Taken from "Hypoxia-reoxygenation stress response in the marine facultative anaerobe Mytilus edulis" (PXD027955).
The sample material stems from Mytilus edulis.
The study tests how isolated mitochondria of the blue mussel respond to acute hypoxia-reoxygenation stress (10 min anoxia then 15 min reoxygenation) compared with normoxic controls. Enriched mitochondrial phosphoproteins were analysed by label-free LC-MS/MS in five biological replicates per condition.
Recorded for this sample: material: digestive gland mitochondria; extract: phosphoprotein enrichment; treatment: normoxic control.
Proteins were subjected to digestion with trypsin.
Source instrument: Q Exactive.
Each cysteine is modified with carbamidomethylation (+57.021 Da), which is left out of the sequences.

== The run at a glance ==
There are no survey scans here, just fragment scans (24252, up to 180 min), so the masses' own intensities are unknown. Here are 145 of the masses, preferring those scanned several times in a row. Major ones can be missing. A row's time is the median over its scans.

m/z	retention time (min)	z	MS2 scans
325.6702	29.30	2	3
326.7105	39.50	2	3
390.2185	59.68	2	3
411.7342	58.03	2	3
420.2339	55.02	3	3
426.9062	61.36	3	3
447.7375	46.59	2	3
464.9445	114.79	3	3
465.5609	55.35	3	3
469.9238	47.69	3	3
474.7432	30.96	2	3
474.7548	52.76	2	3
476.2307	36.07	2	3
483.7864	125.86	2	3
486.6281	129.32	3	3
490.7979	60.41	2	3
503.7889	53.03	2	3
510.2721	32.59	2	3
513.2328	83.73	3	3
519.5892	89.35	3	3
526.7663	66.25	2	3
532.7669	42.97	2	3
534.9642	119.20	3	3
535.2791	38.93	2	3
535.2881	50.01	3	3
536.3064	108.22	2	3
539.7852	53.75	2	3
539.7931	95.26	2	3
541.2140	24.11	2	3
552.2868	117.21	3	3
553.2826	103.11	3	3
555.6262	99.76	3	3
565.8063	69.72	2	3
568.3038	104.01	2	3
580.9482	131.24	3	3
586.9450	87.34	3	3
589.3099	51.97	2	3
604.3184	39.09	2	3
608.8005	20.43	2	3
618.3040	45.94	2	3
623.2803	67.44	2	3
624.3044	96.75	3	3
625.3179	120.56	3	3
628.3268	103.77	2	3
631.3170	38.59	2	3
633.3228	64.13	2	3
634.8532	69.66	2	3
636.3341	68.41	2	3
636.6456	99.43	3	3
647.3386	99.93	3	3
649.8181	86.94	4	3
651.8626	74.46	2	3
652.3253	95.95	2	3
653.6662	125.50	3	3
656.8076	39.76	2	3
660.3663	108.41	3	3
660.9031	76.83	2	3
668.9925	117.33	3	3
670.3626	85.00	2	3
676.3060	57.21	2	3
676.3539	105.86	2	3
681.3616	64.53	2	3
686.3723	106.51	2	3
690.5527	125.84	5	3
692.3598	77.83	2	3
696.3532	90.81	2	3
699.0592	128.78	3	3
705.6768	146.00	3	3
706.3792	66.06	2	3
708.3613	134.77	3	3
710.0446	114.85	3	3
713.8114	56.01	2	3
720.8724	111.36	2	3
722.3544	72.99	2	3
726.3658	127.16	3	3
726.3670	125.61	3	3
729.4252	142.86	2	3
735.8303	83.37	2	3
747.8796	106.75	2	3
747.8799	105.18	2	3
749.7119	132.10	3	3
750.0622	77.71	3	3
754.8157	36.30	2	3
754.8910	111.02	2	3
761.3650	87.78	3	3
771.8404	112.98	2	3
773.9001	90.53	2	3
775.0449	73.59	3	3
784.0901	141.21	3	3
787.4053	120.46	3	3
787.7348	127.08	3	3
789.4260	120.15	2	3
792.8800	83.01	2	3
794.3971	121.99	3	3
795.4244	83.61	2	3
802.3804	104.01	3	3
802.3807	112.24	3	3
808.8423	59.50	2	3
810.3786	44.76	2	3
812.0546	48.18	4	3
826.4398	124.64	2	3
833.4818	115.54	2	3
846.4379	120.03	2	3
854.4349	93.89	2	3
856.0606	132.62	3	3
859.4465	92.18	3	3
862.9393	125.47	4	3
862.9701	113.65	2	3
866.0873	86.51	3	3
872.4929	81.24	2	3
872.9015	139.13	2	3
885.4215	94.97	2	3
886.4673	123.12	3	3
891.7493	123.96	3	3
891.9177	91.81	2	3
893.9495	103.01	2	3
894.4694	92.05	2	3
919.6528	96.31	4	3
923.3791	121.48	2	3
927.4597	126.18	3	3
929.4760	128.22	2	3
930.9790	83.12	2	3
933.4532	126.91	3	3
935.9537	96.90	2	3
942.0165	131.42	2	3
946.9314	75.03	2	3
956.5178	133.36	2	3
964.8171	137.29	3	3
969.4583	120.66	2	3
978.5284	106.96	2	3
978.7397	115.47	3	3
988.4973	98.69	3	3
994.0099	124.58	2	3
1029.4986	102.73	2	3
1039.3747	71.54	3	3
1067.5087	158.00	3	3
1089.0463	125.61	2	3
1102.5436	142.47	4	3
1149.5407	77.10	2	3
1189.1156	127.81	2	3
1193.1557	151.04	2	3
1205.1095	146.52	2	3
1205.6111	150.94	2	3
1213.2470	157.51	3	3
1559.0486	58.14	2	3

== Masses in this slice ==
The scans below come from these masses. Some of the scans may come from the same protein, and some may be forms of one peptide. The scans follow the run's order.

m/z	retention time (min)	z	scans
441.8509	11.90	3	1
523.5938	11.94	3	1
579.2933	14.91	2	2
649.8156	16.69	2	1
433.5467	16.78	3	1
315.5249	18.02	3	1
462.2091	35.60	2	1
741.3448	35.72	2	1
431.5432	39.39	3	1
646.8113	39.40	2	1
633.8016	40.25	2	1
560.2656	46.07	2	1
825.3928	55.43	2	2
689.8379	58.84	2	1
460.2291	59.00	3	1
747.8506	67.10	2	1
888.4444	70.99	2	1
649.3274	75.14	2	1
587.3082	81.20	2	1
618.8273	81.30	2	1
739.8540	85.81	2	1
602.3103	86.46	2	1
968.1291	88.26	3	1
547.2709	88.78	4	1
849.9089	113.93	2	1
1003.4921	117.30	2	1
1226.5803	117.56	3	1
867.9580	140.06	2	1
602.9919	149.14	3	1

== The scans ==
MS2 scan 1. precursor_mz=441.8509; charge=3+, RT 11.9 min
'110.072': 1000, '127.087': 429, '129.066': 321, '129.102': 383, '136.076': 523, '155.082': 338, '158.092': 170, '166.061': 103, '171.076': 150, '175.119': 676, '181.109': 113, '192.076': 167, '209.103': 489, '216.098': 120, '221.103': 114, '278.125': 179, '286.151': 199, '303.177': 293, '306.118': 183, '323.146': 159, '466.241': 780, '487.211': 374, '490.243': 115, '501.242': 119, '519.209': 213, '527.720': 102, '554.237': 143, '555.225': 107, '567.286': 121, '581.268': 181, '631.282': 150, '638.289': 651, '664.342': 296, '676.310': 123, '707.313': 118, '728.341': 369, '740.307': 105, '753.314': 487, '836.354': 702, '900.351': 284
Best match: TNAHM[+15.9949]N[+0.9840]GDYQR (prob. 0.99)
Protein: FARP2 (MEDL_32706, A0A8S3SE99)
Peak annotations:
H immonium	110.07
Y immonium	136.08
y1-17	158.09
y1	175.12
internal AH-28	181.11
internal AH	209.10
b2	216.10
y2-17	286.15
y2	303.18
internal NAH	323.15
y3	466.24
y8-64^2+	487.21
y8^2+	519.21
y4	581.27
y5	638.29
y6	753.31
y7-64	836.35
y7	900.35

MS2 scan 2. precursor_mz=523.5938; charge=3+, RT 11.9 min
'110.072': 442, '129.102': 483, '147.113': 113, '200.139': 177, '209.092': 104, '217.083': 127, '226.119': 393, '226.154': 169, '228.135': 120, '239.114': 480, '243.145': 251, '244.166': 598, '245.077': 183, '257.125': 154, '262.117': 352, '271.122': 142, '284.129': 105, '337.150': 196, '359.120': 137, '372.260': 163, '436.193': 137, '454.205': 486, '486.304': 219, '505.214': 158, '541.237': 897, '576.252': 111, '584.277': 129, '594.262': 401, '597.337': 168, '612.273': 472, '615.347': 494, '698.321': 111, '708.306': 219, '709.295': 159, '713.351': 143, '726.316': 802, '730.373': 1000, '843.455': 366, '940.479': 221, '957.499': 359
Best match: HTTNSANLDENKPK (prob. 0.99)
Protein: protein-tyrosine-phosphatase (MEDL_8961, A0A8S3QEE9)
Peak annotations:
H immonium	110.07
y1-18	129.10
y1	147.11
internal NL-28	200.14
internal DE-28	217.08
y2-18	226.15
internal NL	228.14
b2	239.11
internal NK	243.15
y2	244.17
internal DE	245.08
b5-18^2+	262.12
b5^2+	271.12
internal DEN	359.12
y3	372.26
b4-18	436.19
b4	454.21
y4	486.30
b5	541.24
a6	584.28
b6-18	594.26
y5-18	597.34
b6	612.27
y5	615.35
a7	698.32
b7-18	708.31
b7-17	709.30
y6-17	713.35
b7	726.32
y6	730.37
y7	843.46
y8-17	940.48
y8	957.50

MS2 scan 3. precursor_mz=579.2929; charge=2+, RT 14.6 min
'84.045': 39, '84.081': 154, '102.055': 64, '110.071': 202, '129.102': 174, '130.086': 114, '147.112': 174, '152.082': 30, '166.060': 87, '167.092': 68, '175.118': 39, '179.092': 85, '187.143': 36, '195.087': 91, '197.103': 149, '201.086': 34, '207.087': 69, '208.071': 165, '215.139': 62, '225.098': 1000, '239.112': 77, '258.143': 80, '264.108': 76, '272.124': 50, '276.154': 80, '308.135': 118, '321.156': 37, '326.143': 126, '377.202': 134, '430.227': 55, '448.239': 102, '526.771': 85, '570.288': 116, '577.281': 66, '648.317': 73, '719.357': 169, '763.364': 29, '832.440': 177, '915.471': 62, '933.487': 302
Best match: SHTLAAEATEK (prob. 0.99)
Protein: acetyl-CoA C-acyltransferase (MEDL_21777, A0A8S3RL88)
Peak annotations:
E-18 immonium	84.05
K-17 immonium	84.08
E immonium	102.06
H immonium	110.07
y1-18	129.10
y1-17	130.09
y1	147.11
internal TL-28	187.14
a2	197.10
internal AE	201.09
b2-18	207.09
internal TL	215.14
b2	225.10
internal HT	239.11
y2-18	258.14
internal AAE	272.12
y2	276.15
b3-18	308.14
b3	326.14
y3	377.20
y4-18	430.23
y4	448.24
y10-18^2+	526.77
parent-18^2+	570.29
y5	577.28
y6	648.32
y7	719.36
y8	832.44
y9-18	915.47
y9	933.49

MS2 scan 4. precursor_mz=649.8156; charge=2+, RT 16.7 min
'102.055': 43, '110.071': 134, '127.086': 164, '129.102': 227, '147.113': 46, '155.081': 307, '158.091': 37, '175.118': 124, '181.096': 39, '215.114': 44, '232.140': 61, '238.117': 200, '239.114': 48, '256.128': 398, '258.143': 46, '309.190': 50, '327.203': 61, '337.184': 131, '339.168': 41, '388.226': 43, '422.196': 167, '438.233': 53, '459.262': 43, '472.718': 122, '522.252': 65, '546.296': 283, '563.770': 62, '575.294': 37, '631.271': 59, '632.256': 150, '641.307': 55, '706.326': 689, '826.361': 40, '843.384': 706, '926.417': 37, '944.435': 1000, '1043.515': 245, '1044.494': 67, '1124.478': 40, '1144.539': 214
Best match: GPTVTHCSAGVGR (prob. 0.99)
Protein: protein-tyrosine-phosphatase (MEDL_8961, A0A8S3QEE9)
Peak annotations:
H immonium	110.07
a2	127.09
b2	155.08
y1-17	158.09
y1	175.12
y2-17	215.11
y2	232.14
b3-18	238.12
internal TH	239.11
b3	256.13
b4-18	337.18
y4	388.23
y8^2+	422.20
b5-18	438.23
y5	459.26
y9^2+	472.72
y10^2+	522.25
y6	546.30
y11-18^2+	563.77
b6-18	575.29
parent-17^2+	641.31
y7	706.33
y8-17	826.36
y8	843.38
y9-18	926.42
y9	944.44
y11	1144.54

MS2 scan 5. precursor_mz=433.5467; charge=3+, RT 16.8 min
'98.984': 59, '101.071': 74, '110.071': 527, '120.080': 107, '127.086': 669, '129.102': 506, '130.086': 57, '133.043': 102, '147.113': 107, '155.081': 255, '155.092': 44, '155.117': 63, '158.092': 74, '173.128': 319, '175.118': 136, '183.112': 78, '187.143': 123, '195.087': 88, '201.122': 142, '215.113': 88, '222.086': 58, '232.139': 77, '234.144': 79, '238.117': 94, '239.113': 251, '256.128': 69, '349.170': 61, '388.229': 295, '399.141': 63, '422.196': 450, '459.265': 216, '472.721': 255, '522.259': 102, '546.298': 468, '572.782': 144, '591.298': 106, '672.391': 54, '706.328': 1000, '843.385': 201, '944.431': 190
Same neutral mass as scan 4, in a different charge state and at about the same time. Shared peaks include scan 4's y5, y6, y7, y8, y8^2+, y9, y9^2+ and y10^2+.
Best match: GPTVTHCSAGVGR (prob. 0.99)
Protein: protein-tyrosine-phosphatase (MEDL_8961, A0A8S3QEE9)
Peak annotations:
H immonium	110.07
a2	127.09
C(cam) immonium	133.04
b2	155.08
y1-17	158.09
internal TV-28	173.13
y1	175.12
internal TV-18	183.11
internal TV	201.12
y2-17	215.11
y2	232.14
b3-18	238.12
internal TH	239.11
b3	256.13
y4	388.23
internal THC	399.14
y8^2+	422.20
y5	459.27
y9^2+	472.72
y10^2+	522.26
y6	546.30
y11^2+	572.78
y7	706.33
y8	843.39
y9	944.43

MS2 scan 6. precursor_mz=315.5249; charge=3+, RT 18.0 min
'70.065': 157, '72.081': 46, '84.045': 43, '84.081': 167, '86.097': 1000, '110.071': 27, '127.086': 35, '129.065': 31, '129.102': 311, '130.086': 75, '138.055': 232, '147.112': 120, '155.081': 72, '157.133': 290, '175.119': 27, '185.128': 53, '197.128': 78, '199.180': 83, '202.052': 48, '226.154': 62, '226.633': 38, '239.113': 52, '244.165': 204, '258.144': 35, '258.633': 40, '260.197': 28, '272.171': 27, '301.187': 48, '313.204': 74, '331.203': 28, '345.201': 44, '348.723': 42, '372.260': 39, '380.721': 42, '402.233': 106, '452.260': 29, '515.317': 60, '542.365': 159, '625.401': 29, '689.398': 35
Best match: ALAM[+15.9949]GLKPK (prob. 0.99)
Protein: acetyl-CoA C-acyltransferase (MEDL_21777, A0A8S3RL88)
Peak annotations:
P immonium	70.07
K-17 immonium	84.08
L/I immonium	86.10
y1-18	129.10
y1-17	130.09
y1	147.11
a2	157.13
b2	185.13
y2-18	226.15
y2	244.17
y6-64^2+	313.20
y6^2+	345.20
y7-64^2+	348.72
y3	372.26
y7^2+	380.72
y5	542.37
y6-64	625.40
y6	689.40

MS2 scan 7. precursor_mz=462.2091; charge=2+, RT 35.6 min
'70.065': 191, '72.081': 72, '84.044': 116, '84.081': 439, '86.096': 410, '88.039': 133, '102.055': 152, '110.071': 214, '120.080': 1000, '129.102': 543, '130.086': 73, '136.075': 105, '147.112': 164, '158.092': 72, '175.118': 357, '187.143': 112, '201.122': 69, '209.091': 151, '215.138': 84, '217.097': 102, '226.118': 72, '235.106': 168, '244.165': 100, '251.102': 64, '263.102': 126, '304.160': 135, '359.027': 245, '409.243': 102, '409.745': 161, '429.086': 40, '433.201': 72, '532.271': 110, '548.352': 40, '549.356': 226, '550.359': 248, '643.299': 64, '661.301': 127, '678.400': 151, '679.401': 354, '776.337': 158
Best match: FDEVEER (prob. 0.99)
Protein: Uncharacterized protein (MEDL_56158, A0A8S3UN10)
Peak annotations:
V immonium	72.08
E-18 immonium	84.04
D immonium	88.04
E immonium	102.06
F immonium	120.08
y1-17	158.09
y1	175.12
a2	235.11
b2	263.10
y2	304.16
y3	433.20
y4	532.27
y5-18	643.30
y6	776.34

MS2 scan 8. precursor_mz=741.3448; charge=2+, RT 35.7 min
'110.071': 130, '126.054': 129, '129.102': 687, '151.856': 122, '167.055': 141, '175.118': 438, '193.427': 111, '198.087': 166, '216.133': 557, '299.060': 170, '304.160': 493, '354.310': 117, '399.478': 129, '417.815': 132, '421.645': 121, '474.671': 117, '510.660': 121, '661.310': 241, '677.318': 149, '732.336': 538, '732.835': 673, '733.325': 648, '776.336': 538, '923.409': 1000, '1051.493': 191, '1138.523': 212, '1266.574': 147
Relative to scan 7, this peptide measures about 558.27 Da heavier. Recurring here: scan 7's y1, y2 and y6.
Best match: QSGASKFDEVEER (prob. 0.99)
Protein: Uncharacterized protein (MEDL_56158, A0A8S3UN10)
Peak annotations:
y1	175.12
b2-18	198.09
internal SK	216.13
y2	304.16
y5	661.31
y12^2+	677.32
parent-18^2+	732.34
parent-17^2+	732.84
y6	776.34
y7	923.41
y8	1051.49
y9	1138.52
y11	1266.57

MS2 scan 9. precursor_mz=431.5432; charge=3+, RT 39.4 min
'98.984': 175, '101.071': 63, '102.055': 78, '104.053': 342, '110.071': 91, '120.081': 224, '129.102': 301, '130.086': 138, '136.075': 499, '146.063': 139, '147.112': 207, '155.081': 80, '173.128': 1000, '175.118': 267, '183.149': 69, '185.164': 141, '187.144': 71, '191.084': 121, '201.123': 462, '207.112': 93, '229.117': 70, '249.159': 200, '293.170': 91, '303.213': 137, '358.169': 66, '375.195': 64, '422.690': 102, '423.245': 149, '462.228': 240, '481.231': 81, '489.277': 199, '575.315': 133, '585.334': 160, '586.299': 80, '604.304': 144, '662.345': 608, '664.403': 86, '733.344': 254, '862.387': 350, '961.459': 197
Best match: MSLVEEDGEKR (prob. 0.99)
Protein: Alpha-1,4 glucan phosphorylase (MEDL_3812, A0A8S3PZL0)
Peak annotations:
E immonium	102.06
M immonium	104.05
y1	175.12
a2	191.08
y2	303.21
y6-18^2+	358.17
y7-18^2+	422.69
y8^2+	481.23
y4	489.28
y5-18	586.30
y5	604.30
y6	733.34
y7	862.39
y8	961.46

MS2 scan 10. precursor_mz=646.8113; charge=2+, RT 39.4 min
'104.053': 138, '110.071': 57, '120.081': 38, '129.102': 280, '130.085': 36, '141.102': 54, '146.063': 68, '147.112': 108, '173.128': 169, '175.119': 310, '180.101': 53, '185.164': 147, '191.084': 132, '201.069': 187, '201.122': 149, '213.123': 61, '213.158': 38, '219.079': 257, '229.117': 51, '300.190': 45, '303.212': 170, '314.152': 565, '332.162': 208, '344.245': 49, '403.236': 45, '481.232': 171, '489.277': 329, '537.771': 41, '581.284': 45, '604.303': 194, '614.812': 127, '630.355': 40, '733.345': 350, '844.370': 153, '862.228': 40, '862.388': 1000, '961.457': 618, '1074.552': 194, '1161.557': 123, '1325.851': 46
The same neutral mass as scan 9, in a different charge state and at about the same time. The peaks in common include scan 9's y1, y2, y4, y5, y6, y7, y8 and y8^2+.
Best match: MSLVEEDGEKR (prob. 0.99)
Protein: Alpha-1,4 glucan phosphorylase (MEDL_3812, A0A8S3PZL0)
Peak annotations:
M immonium	104.05
internal SL-28	173.13
y1	175.12
internal LV-28	185.16
a2	191.08
b2-18	201.07
internal SL	201.12
internal LV	213.16
b2	219.08
internal VE	229.12
internal SLV	300.19
y2	303.21
b3-18	314.15
b3	332.16
y8^2+	481.23
y4	489.28
y9^2+	537.77
y10^2+	581.28
y5	604.30
y6	733.35
y7-18	844.37
y7	862.39
y8	961.46

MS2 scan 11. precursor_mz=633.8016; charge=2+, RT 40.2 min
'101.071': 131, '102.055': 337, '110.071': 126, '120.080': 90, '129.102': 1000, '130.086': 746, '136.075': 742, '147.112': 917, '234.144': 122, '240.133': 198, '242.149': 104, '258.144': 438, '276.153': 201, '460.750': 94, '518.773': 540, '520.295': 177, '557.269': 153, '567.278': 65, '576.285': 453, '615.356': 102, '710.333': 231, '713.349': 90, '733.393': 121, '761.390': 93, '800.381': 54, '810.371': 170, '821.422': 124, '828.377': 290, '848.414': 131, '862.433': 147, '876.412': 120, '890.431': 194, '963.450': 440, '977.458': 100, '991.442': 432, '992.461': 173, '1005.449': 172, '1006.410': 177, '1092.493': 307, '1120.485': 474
Best match: DN[+0.9840]GIRPSSYEK (prob. 0.99)
Protein: acetyl-CoA C-acyltransferase (MEDL_21777, A0A8S3RL88)
Peak annotations:
E immonium	102.06
y1-18	129.10
y1-17	130.09
Y immonium	136.08
y1	147.11
y2-18	258.14
y2	276.15
y9^2+	518.77
b5	557.27
y10-18^2+	567.28
y10^2+	576.29
y6	710.33
a8	800.38
b8-18	810.37
b8	828.38
y7-18	848.41
a9	963.45
b9	991.44
a10	1092.49
b10	1120.49

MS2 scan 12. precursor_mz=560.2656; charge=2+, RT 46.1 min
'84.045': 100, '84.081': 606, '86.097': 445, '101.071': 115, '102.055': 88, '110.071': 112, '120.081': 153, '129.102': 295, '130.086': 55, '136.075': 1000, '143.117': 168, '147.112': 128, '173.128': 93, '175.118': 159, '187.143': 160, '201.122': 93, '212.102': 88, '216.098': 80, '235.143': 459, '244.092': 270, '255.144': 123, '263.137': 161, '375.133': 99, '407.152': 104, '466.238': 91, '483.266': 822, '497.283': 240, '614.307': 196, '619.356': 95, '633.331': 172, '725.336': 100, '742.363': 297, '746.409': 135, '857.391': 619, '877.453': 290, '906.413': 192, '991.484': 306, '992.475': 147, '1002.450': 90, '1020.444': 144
Best match: VYDQMPNPR (prob. 0.99)
Protein: NDUFS7 (MEDL_3861, A0A8S3PWV8)
Peak annotations:
Q-17 immonium	84.05
Q immonium	101.07
Y immonium	136.08
y1	175.12
internal PN	212.10
internal DQ-28	216.10
a2	235.14
internal DQ	244.09
y2-17	255.14
b2	263.14
internal DQM	375.13
internal YDQ	407.15
y4-17	466.24
y4	483.27
y5	614.31
y6-17	725.34
y6	742.36
y7	857.39
y8-18	1002.45
y8	1020.44

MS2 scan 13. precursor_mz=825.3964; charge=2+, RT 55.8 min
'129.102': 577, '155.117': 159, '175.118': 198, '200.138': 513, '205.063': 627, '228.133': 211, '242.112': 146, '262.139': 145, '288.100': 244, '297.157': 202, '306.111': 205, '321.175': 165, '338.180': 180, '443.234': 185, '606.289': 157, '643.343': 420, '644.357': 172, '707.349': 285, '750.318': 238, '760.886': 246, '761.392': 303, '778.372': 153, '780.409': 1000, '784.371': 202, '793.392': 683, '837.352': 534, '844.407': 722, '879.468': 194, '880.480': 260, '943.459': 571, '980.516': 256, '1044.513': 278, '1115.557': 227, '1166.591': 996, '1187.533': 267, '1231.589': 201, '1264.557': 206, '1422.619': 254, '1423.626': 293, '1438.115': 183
Best match: unassigned

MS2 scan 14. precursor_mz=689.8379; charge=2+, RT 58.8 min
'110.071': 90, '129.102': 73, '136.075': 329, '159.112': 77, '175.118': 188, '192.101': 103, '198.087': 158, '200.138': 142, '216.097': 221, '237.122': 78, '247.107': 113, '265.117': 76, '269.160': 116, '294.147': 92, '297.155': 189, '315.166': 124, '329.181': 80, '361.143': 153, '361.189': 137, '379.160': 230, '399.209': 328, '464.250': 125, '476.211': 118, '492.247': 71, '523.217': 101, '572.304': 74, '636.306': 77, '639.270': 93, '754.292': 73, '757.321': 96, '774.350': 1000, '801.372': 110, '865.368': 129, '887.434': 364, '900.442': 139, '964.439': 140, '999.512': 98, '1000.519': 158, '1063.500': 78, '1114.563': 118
Best match: YTNILPYDHSR (prob. 0.99)
Protein: protein-tyrosine-phosphatase (MEDL_8961, A0A8S3QEE9)
Peak annotations:
H immonium	110.07
Y immonium	136.08
y1	175.12
internal TN-18	198.09
internal TN	216.10
a2	237.12
b2-18	247.11
b2	265.12
internal TNI	329.18
b3	379.16
y3	399.21
a4	464.25
b4	492.25
y6-17	757.32
y6	774.35
y7	887.43
y8	1000.52
y9	1114.56

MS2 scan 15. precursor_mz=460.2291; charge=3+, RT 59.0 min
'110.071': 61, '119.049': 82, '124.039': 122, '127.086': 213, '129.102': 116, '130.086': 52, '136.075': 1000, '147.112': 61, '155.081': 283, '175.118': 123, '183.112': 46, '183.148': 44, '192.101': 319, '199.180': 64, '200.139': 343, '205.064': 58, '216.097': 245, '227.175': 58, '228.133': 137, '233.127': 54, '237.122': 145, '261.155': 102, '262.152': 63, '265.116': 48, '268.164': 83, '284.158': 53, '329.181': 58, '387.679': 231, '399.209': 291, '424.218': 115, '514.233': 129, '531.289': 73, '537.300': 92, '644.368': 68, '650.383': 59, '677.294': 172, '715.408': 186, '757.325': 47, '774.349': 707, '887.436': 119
The same neutral mass as scan 14, in a different charge state and at about the same time. The peaks in common include scan 14's b2, y1, y3, y6 and y7.
Best match: YTNILPYDHSR (prob. 0.99)
Protein: protein-tyrosine-phosphatase (MEDL_8961, A0A8S3QEE9)
Peak annotations:
H immonium	110.07
Y immonium	136.08
y1	175.12
internal IL-28	199.18
internal NI-28	200.14
internal TN	216.10
internal IL	227.18
internal NI	228.13
a2	237.12
y2	262.15
b2	265.12
internal TNI	329.18
y6^2+	387.68
y3	399.21
y4	514.23
y5	677.29
y6-17	757.33
y6	774.35
y7	887.44
Likely co-fragmented peptide: GPLIIYNK [z=2] - y1 147.11, b2 155.08, y2 261.16, b3 268.16, y3 424.22, y4 537.30, y5 650.38

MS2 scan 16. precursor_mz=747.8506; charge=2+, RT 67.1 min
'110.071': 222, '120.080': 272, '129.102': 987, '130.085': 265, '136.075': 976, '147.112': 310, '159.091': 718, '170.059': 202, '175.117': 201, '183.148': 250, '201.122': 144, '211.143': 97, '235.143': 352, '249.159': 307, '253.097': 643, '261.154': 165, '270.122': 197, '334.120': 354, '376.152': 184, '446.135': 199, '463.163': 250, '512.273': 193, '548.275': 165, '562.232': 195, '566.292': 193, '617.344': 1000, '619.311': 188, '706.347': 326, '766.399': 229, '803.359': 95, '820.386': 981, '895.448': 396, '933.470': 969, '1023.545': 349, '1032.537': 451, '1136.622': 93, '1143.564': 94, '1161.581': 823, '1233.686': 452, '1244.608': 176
Best match: WM[+15.9949]EVINSATNSAR (prob. 0.99)
Protein: FARP2 (MEDL_32706, A0A8S3SE99)
Peak annotations:
W immonium	159.09
y1	175.12
b2-64	270.12
b2	334.12
internal M[+15.9949]EV	376.15
b3	463.16
y5	548.28
b4	562.23
y6	619.31
y7	706.35
y8-17	803.36
y8	820.39
y9	933.47
y10	1032.54
y11-18	1143.56
y11	1161.58
y12-64	1244.61
Likely co-fragmented peptide: YVPLKESISGFQK [z=2] - y1 147.11, y5 566.29, y8 895.45, y9 1023.55, y10 1136.62

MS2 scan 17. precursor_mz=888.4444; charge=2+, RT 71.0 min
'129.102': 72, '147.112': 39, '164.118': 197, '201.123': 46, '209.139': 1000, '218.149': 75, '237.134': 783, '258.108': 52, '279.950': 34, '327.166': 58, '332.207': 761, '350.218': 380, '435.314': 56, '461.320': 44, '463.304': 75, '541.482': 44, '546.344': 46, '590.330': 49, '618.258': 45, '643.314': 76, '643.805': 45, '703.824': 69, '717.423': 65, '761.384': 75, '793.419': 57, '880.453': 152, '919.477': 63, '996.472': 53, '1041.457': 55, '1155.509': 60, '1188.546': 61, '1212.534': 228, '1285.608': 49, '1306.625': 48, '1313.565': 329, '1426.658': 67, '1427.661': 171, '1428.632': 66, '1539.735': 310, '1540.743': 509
Best match: HVLITGCDSGFGNSLAK (prob. 0.99)
Protein: RDH16 (MEDL_20250, A0A8S3RD90)
Peak annotations:
y1-18	129.10
y1	147.11
y2-17	201.12
a2	209.14
y2	218.15
b2	237.13
b3-18	332.21
b3	350.22
b4	463.30
b5-18	546.34
y8	793.42
y9	880.45
y11	1155.51
y12	1212.53
y13	1313.57
y14	1426.66
b14-17	1428.63
y15	1539.74
y15 isotope	1540.74

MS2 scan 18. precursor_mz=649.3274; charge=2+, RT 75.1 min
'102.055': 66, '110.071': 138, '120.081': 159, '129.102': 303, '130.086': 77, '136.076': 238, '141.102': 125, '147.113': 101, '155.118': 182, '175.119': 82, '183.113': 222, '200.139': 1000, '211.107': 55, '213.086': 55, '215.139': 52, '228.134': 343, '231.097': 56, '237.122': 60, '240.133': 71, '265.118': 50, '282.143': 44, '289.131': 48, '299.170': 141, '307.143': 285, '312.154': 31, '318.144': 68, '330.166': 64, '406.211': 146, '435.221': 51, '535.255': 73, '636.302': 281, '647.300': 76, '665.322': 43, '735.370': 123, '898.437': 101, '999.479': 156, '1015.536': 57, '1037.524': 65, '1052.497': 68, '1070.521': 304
Best match: NIATYVTEVCK (prob. 0.99)
Protein: peptidylprolyl isomerase (MEDL_14787, A0A8S3QSY8)
Peak annotations:
E immonium	102.06
y1-18	129.10
y1-17	130.09
Y immonium	136.08
y1	147.11
a2	200.14
b2-17	211.11
internal TE-18	213.09
b2	228.13
internal TE	231.10
internal TY-28	237.12
internal TY	265.12
b3-17	282.14
y2-18	289.13
b3	299.17
y2	307.14
internal VTE-18	312.15
internal VTE	330.17
y3	406.21
internal ATYV	435.22
y4	535.26
y5	636.30
y6	735.37
y7	898.44
y8	999.48
y9-18	1052.50
y9	1070.52

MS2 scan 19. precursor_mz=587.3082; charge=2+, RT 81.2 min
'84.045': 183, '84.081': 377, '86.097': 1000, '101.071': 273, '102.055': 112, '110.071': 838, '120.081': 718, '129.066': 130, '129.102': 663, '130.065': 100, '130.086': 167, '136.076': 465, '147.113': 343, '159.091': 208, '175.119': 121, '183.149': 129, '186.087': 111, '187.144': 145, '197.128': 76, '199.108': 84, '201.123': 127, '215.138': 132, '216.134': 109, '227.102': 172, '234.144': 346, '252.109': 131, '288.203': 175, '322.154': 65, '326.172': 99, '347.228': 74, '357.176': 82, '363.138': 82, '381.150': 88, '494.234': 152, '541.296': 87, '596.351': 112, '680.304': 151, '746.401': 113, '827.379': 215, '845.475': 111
Best match: HNEIWFISK (prob. 0.99)
Protein: Heme-binding protein 2 (MEDL_12342, A0A8S3QLT2)
Peak annotations:
E-18 immonium	84.05
K-17 immonium	84.08
L/I immonium	86.10
E immonium	102.06
H immonium	110.07
F immonium	120.08
y1-18	129.10
y1-17	130.09
y1	147.11
W immonium	159.09
internal IS	201.12
y2-18	216.13
y2	234.14
b2	252.11
y3	347.23
internal NEI	357.18
b3-18	363.14
b3	381.15
b4	494.23
b6	827.38

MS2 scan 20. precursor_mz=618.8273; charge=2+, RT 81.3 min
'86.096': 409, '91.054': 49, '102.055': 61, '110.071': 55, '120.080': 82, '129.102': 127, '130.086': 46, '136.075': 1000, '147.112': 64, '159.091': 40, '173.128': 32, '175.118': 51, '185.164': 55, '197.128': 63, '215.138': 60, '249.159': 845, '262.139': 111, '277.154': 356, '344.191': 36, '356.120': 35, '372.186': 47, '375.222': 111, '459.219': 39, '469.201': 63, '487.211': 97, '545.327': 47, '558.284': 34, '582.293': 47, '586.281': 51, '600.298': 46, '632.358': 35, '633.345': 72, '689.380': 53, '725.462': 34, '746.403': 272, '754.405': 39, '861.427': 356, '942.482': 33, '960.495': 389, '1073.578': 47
Best match: YLVDGGSGLIDK (prob. 0.99)
Protein: E1.1.1.30 (MEDL_3187, A0A8S3PUW0)
Peak annotations:
L/I immonium	86.10
y1-18	129.10
y1-17	130.09
Y immonium	136.08
y1	147.11
a2	249.16
y2	262.14
b2	277.15
y3	375.22
y5	545.33
y6	632.36
y7	689.38
y8	746.40
y9	861.43
y10-18	942.48
y10	960.50
y11	1073.58

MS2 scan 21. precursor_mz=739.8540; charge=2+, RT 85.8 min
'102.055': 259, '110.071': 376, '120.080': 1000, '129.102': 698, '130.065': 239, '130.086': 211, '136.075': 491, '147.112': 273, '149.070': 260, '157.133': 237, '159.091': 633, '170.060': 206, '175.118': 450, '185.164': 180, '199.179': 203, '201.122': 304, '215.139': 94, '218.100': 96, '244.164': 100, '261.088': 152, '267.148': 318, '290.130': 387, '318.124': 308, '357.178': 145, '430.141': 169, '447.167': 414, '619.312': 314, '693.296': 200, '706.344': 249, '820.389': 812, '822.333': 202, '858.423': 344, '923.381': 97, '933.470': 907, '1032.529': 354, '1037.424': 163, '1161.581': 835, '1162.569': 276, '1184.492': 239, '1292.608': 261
Against scan 16, the neutral mass is about 15.99 Da lighter. Shared peaks include that scan's y1, y6, y7, y8, y9, y10 and y11. Shifted by that mass: scan 16's b2 to 318.12, b3 to 447.17.
Best match: WMEVINSATNSAR (prob. 0.99)
Protein: FARP2 (MEDL_32706, A0A8S3SE99)
Peak annotations:
E immonium	102.06
W immonium	159.09
y1	175.12
internal ME	261.09
a2	290.13
b2	318.12
b3	447.17
y6	619.31
y7	706.34
y8	820.39
y9	933.47
y10	1032.53
y11	1161.58
y12	1292.61

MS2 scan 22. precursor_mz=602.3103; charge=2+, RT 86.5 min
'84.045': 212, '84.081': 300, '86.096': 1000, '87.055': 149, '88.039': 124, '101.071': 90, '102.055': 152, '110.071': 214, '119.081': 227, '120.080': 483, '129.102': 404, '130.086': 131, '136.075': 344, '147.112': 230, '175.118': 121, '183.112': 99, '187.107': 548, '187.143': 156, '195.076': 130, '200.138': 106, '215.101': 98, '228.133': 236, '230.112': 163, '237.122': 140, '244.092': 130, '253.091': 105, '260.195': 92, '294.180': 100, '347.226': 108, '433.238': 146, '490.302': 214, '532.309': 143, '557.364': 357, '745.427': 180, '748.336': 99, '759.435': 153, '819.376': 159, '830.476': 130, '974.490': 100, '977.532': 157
Best match: DVNEGMPLSLK picked at isotope +1 (prob. 0.90)
Peak annotations:
E-18 immonium	84.05
K-17 immonium	84.08
L/I immonium	86.10
N immonium	87.06
a1	88.04
E immonium	102.06
y1-18	129.10
y1-17	130.09
y1	147.11
a2	187.11
b2	215.10
y2	260.20
y3	347.23
y5	557.36
y7	745.43
Likely co-fragmented peptide: LNFANIVSQAK [z=2] - b2 228.13, y4 433.24, y5 532.31, y7 759.44, y9 977.53

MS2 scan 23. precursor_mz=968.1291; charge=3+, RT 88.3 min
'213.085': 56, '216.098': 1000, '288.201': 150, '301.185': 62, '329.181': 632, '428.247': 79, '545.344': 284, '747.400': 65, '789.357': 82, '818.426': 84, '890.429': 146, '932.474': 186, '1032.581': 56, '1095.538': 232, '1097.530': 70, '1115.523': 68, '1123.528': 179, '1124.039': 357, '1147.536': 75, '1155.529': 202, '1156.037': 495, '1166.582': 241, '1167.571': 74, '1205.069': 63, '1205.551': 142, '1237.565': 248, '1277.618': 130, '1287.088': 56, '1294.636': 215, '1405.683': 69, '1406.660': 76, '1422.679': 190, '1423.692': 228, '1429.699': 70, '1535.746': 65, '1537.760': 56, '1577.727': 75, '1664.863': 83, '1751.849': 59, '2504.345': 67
Best match: TNIVYPDEM[+15.9949]ASQLQ[+0.9840]QAYNASDKEIR picked at isotope +1 (prob. 0.50) or TNIVYPDEM[+15.9949]ASQ[+0.9840]LQQAYNASDKEIR picked at isotope +1 (prob. 0.35)
Protein: RDH16 (MEDL_20250, A0A8S3RD90)
Peak annotations, assuming the first:
internal PD	213.09
b2	216.10
y2	288.20
a3	301.19
b3	329.18
b4	428.25
y4	545.34
y6	747.40
y7	818.43
y8	932.47
y9	1095.54
y20-17^2+	1147.54
y20^2+	1156.04
y10	1166.58
b11	1237.57
y11-17	1277.62
y22^2+	1287.09
y11	1294.64
y12-18	1405.68
y12-17	1406.66
y12	1423.69
y15	1751.85

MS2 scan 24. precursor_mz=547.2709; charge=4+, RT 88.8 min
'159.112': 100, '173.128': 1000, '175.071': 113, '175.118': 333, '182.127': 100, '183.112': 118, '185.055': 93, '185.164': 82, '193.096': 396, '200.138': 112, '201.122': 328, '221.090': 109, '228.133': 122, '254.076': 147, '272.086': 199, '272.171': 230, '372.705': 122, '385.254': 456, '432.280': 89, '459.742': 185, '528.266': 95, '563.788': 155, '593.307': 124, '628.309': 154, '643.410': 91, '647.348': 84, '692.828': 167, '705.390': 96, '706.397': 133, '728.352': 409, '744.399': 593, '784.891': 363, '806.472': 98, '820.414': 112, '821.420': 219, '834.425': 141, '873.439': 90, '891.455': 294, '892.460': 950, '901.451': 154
Best match: DSSVQVLAEEAHPIDRFDR picked at isotope +2 (prob. 0.65) or DSSVQ[+0.9840]VLAEEAHPIDRFDR picked at isotope +1 (prob. 0.30)
A deamidated peptide is hard to tell from a heavier isotope of the unmodified one.
Protein: F-ATPase delta subunit (MEDL_4735, A0A8S3Q2E4)
Peak annotations, assuming the first:
a2	175.07
y1	175.12
b2-18	185.06
b3-18	272.09
y7^2+	459.74
y8^2+	528.27
y9^2+	563.79
y4	593.31
y10^2+	628.31
y11^2+	692.83
y12^2+	728.35
y13^2+	784.89
y6	821.42
y14^2+	834.43
y7-17	901.45

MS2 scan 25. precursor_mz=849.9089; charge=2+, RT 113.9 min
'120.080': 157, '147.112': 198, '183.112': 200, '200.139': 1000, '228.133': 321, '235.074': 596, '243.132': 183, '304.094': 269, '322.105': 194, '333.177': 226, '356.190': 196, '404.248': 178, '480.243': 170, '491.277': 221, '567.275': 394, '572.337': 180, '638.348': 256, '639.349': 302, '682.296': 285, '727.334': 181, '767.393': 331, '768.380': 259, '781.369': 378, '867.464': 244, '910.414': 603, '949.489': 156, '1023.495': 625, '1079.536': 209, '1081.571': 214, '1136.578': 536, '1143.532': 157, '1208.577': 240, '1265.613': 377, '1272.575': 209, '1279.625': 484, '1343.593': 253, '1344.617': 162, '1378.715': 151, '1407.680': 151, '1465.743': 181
Best match: no peptide assigned

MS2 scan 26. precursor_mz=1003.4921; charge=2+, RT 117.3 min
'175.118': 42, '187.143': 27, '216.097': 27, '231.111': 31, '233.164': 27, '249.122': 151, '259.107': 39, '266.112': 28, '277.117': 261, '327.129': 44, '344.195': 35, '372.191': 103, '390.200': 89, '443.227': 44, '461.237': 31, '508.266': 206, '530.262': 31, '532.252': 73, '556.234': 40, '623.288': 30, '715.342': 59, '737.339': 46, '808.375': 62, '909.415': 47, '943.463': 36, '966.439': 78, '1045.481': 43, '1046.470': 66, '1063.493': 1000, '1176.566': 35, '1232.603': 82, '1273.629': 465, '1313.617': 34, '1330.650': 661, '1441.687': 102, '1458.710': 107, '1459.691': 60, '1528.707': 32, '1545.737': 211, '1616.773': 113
Best match: EFIASQGPLPGTANDFWR (prob. 0.99)
Protein: protein-tyrosine-phosphatase (MEDL_8961, A0A8S3QEE9)
Peak annotations:
y1	175.12
internal SQ	216.10
a2	249.12
b2-18	259.11
b2	277.12
b3-18	372.19
b3	390.20
b4-18	443.23
b4	461.24
y3	508.27
b5-18	530.26
y9^2+	532.25
internal PGTAND	556.23
y4	623.29
b7-18	715.34
y5	737.34
y6	808.38
y7	909.42
y8	966.44
y9-18	1045.48
y9-17	1046.47
y9	1063.49
y10	1176.57
y11	1273.63
y12-17	1313.62
y12	1330.65
y13-17	1441.69
y13	1458.71
y14-17	1528.71
y14	1545.74
y15	1616.77

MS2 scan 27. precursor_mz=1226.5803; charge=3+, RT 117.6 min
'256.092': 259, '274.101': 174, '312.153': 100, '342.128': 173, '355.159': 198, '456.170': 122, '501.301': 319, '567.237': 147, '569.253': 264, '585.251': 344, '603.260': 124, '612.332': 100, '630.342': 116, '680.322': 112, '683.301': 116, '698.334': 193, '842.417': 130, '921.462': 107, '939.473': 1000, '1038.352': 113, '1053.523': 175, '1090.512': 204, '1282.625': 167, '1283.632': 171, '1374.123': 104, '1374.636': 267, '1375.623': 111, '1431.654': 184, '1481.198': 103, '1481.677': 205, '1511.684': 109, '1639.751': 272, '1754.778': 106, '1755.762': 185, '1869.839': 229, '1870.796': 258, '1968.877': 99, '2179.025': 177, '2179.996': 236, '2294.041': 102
Best match: no confident match

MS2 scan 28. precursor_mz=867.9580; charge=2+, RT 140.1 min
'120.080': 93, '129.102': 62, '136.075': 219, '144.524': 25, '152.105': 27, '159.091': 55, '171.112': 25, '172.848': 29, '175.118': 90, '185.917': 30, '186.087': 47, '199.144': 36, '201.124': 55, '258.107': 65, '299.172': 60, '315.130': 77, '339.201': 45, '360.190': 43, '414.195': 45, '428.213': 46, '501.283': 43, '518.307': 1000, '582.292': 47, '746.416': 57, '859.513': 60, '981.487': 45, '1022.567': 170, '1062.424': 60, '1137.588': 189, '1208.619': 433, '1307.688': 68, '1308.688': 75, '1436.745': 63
Best match: IGQEVADYLLDPVFR (prob. 0.99)
Protein: Protoporphyrinogen oxidase (MEDL_20438, A0A8S3RGI0)
Peak annotations:
F immonium	120.08
Y immonium	136.08
b2	171.11
y1	175.12
internal GQ	186.09
internal QE	258.11
b3	299.17
internal GQE	315.13
internal GQEV	414.20
b4	428.21
y4-17	501.28
y4	518.31
y6	746.42
y7	859.51
y8	1022.57
y9	1137.59
y10	1208.62
y11	1307.69
y11 isotope	1308.69
y12	1436.75

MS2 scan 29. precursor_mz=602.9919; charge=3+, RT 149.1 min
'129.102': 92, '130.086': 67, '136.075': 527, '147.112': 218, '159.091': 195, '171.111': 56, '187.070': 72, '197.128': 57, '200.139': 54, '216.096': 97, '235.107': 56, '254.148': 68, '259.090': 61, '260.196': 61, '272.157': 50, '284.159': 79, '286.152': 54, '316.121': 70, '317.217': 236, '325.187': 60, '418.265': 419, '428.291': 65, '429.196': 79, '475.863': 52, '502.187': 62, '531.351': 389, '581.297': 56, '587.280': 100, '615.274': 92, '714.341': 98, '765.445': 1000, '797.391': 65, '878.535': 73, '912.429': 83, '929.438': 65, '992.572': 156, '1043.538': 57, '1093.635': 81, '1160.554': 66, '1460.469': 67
Best match: IGEEWVTNLYALTGLK (prob. 0.99)
Protein: Alpha-1,4 glucan phosphorylase (MEDL_3812, A0A8S3PZL0)
Peak annotations:
y1-18	129.10
y1-17	130.09
Y immonium	136.08
y1	147.11
W immonium	159.09
b2	171.11
internal GE	187.07
internal TN	216.10
internal YA	235.11
internal EE	259.09
y2	260.20
a3	272.16
internal WV	286.15
y3	317.22
y4	418.27
b4	429.20
internal GEEW	502.19
y5	531.35
a5	587.28
b5	615.27
b6	714.34
y7	765.45
y8	878.54
b8	929.44
y9	992.57

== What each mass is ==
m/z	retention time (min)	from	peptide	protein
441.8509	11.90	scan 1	TNAHM[+15.9949]N[+0.9840]GDYQR	FARP2 (A0A8S3SE99)
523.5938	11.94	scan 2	HTTNSANLDENKPK	protein-tyrosine-phosphatase (A0A8S3QEE9)
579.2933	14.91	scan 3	SHTLAAEATEK	acetyl-CoA C-acyltransferase (A0A8S3RL88)
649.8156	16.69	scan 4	GPTVTHCSAGVGR	protein-tyrosine-phosphatase (A0A8S3QEE9)
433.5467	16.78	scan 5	GPTVTHCSAGVGR	protein-tyrosine-phosphatase (A0A8S3QEE9)
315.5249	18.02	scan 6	ALAM[+15.9949]GLKPK	acetyl-CoA C-acyltransferase (A0A8S3RL88)
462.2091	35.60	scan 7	FDEVEER	Uncharacterized protein (A0A8S3UN10)
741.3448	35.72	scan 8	QSGASKFDEVEER	Uncharacterized protein (A0A8S3UN10)
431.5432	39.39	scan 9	MSLVEEDGEKR	Alpha-1,4 glucan phosphorylase (A0A8S3PZL0)
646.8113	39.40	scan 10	MSLVEEDGEKR	Alpha-1,4 glucan phosphorylase (A0A8S3PZL0)
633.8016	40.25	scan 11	DN[+0.9840]GIRPSSYEK	acetyl-CoA C-acyltransferase (A0A8S3RL88)
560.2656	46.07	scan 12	VYDQMPNPR	NDUFS7 (A0A8S3PWV8)
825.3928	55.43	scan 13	unlabelled	-
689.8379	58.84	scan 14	YTNILPYDHSR	protein-tyrosine-phosphatase (A0A8S3QEE9)
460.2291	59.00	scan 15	YTNILPYDHSR	protein-tyrosine-phosphatase (A0A8S3QEE9)
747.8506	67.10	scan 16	WM[+15.9949]EVINSATNSAR	FARP2 (A0A8S3SE99)
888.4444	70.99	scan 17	HVLITGCDSGFGNSLAK	RDH16 (A0A8S3RD90)
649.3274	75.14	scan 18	NIATYVTEVCK	peptidylprolyl isomerase (A0A8S3QSY8)
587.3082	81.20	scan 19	HNEIWFISK	Heme-binding protein 2 (A0A8S3QLT2)
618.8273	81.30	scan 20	YLVDGGSGLIDK	E1.1.1.30 (A0A8S3PUW0)
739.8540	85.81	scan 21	WMEVINSATNSAR	FARP2 (A0A8S3SE99)
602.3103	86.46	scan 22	DVNEGMPLSLK picked at isotope +1	-
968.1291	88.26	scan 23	TNIVYPDEM[+15.9949]ASQLQ[+0.9840]QAYNASDKEIR picked at isotope +1 (uncertain)	RDH16 (A0A8S3RD90)
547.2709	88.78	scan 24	DSSVQVLAEEAHPIDRFDR picked at isotope +2 (uncertain)	F-ATPase delta subunit (A0A8S3Q2E4)
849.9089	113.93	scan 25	unlabelled	-
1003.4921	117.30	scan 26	EFIASQGPLPGTANDFWR	protein-tyrosine-phosphatase (A0A8S3QEE9)
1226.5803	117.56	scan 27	unlabelled	-
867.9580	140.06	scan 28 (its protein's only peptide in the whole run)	IGQEVADYLLDPVFR	Protoporphyrinogen oxidase (A0A8S3RGI0) (rests on one peptide)
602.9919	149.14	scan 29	IGEEWVTNLYALTGLK	Alpha-1,4 glucan phosphorylase (A0A8S3PZL0)

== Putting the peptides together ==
- Scans 1, 16 and 21: 2 peptides of FARP2 (MEDL_32706, A0A8S3SE99). These scans cover residues 149-159 and 529-541 of its 555 residues.
- Scans 2, 4, 5, 14, 15 and 26: 4 peptides of protein-tyrosine-phosphatase (MEDL_8961, A0A8S3QEE9). These scans cover residues 166-179, 182-192, 221-238 and 345-357 of its 454 residues.
- Scans 3, 6 and 11: 3 peptides of acetyl-CoA C-acyltransferase (MEDL_21777, A0A8S3RL88). These scans cover residues 244-254, 275-285 and 323-331 of its 446 residues.
- Scans 7 and 8: 2 peptides of Uncharacterized protein (MEDL_56158, A0A8S3UN10). These scans cover residues 157-169 of its 191 residues.
- Scans 9, 10 and 29: 2 peptides of Alpha-1,4 glucan phosphorylase (MEDL_3812, A0A8S3PZL0). These scans cover residues 419-429 and 498-513 of its 844 residues.
- Scans 17 and 23: 2 peptides of RDH16 (MEDL_20250, A0A8S3RD90). These scans cover residues 35-51 and 212-236 of its 316 residues.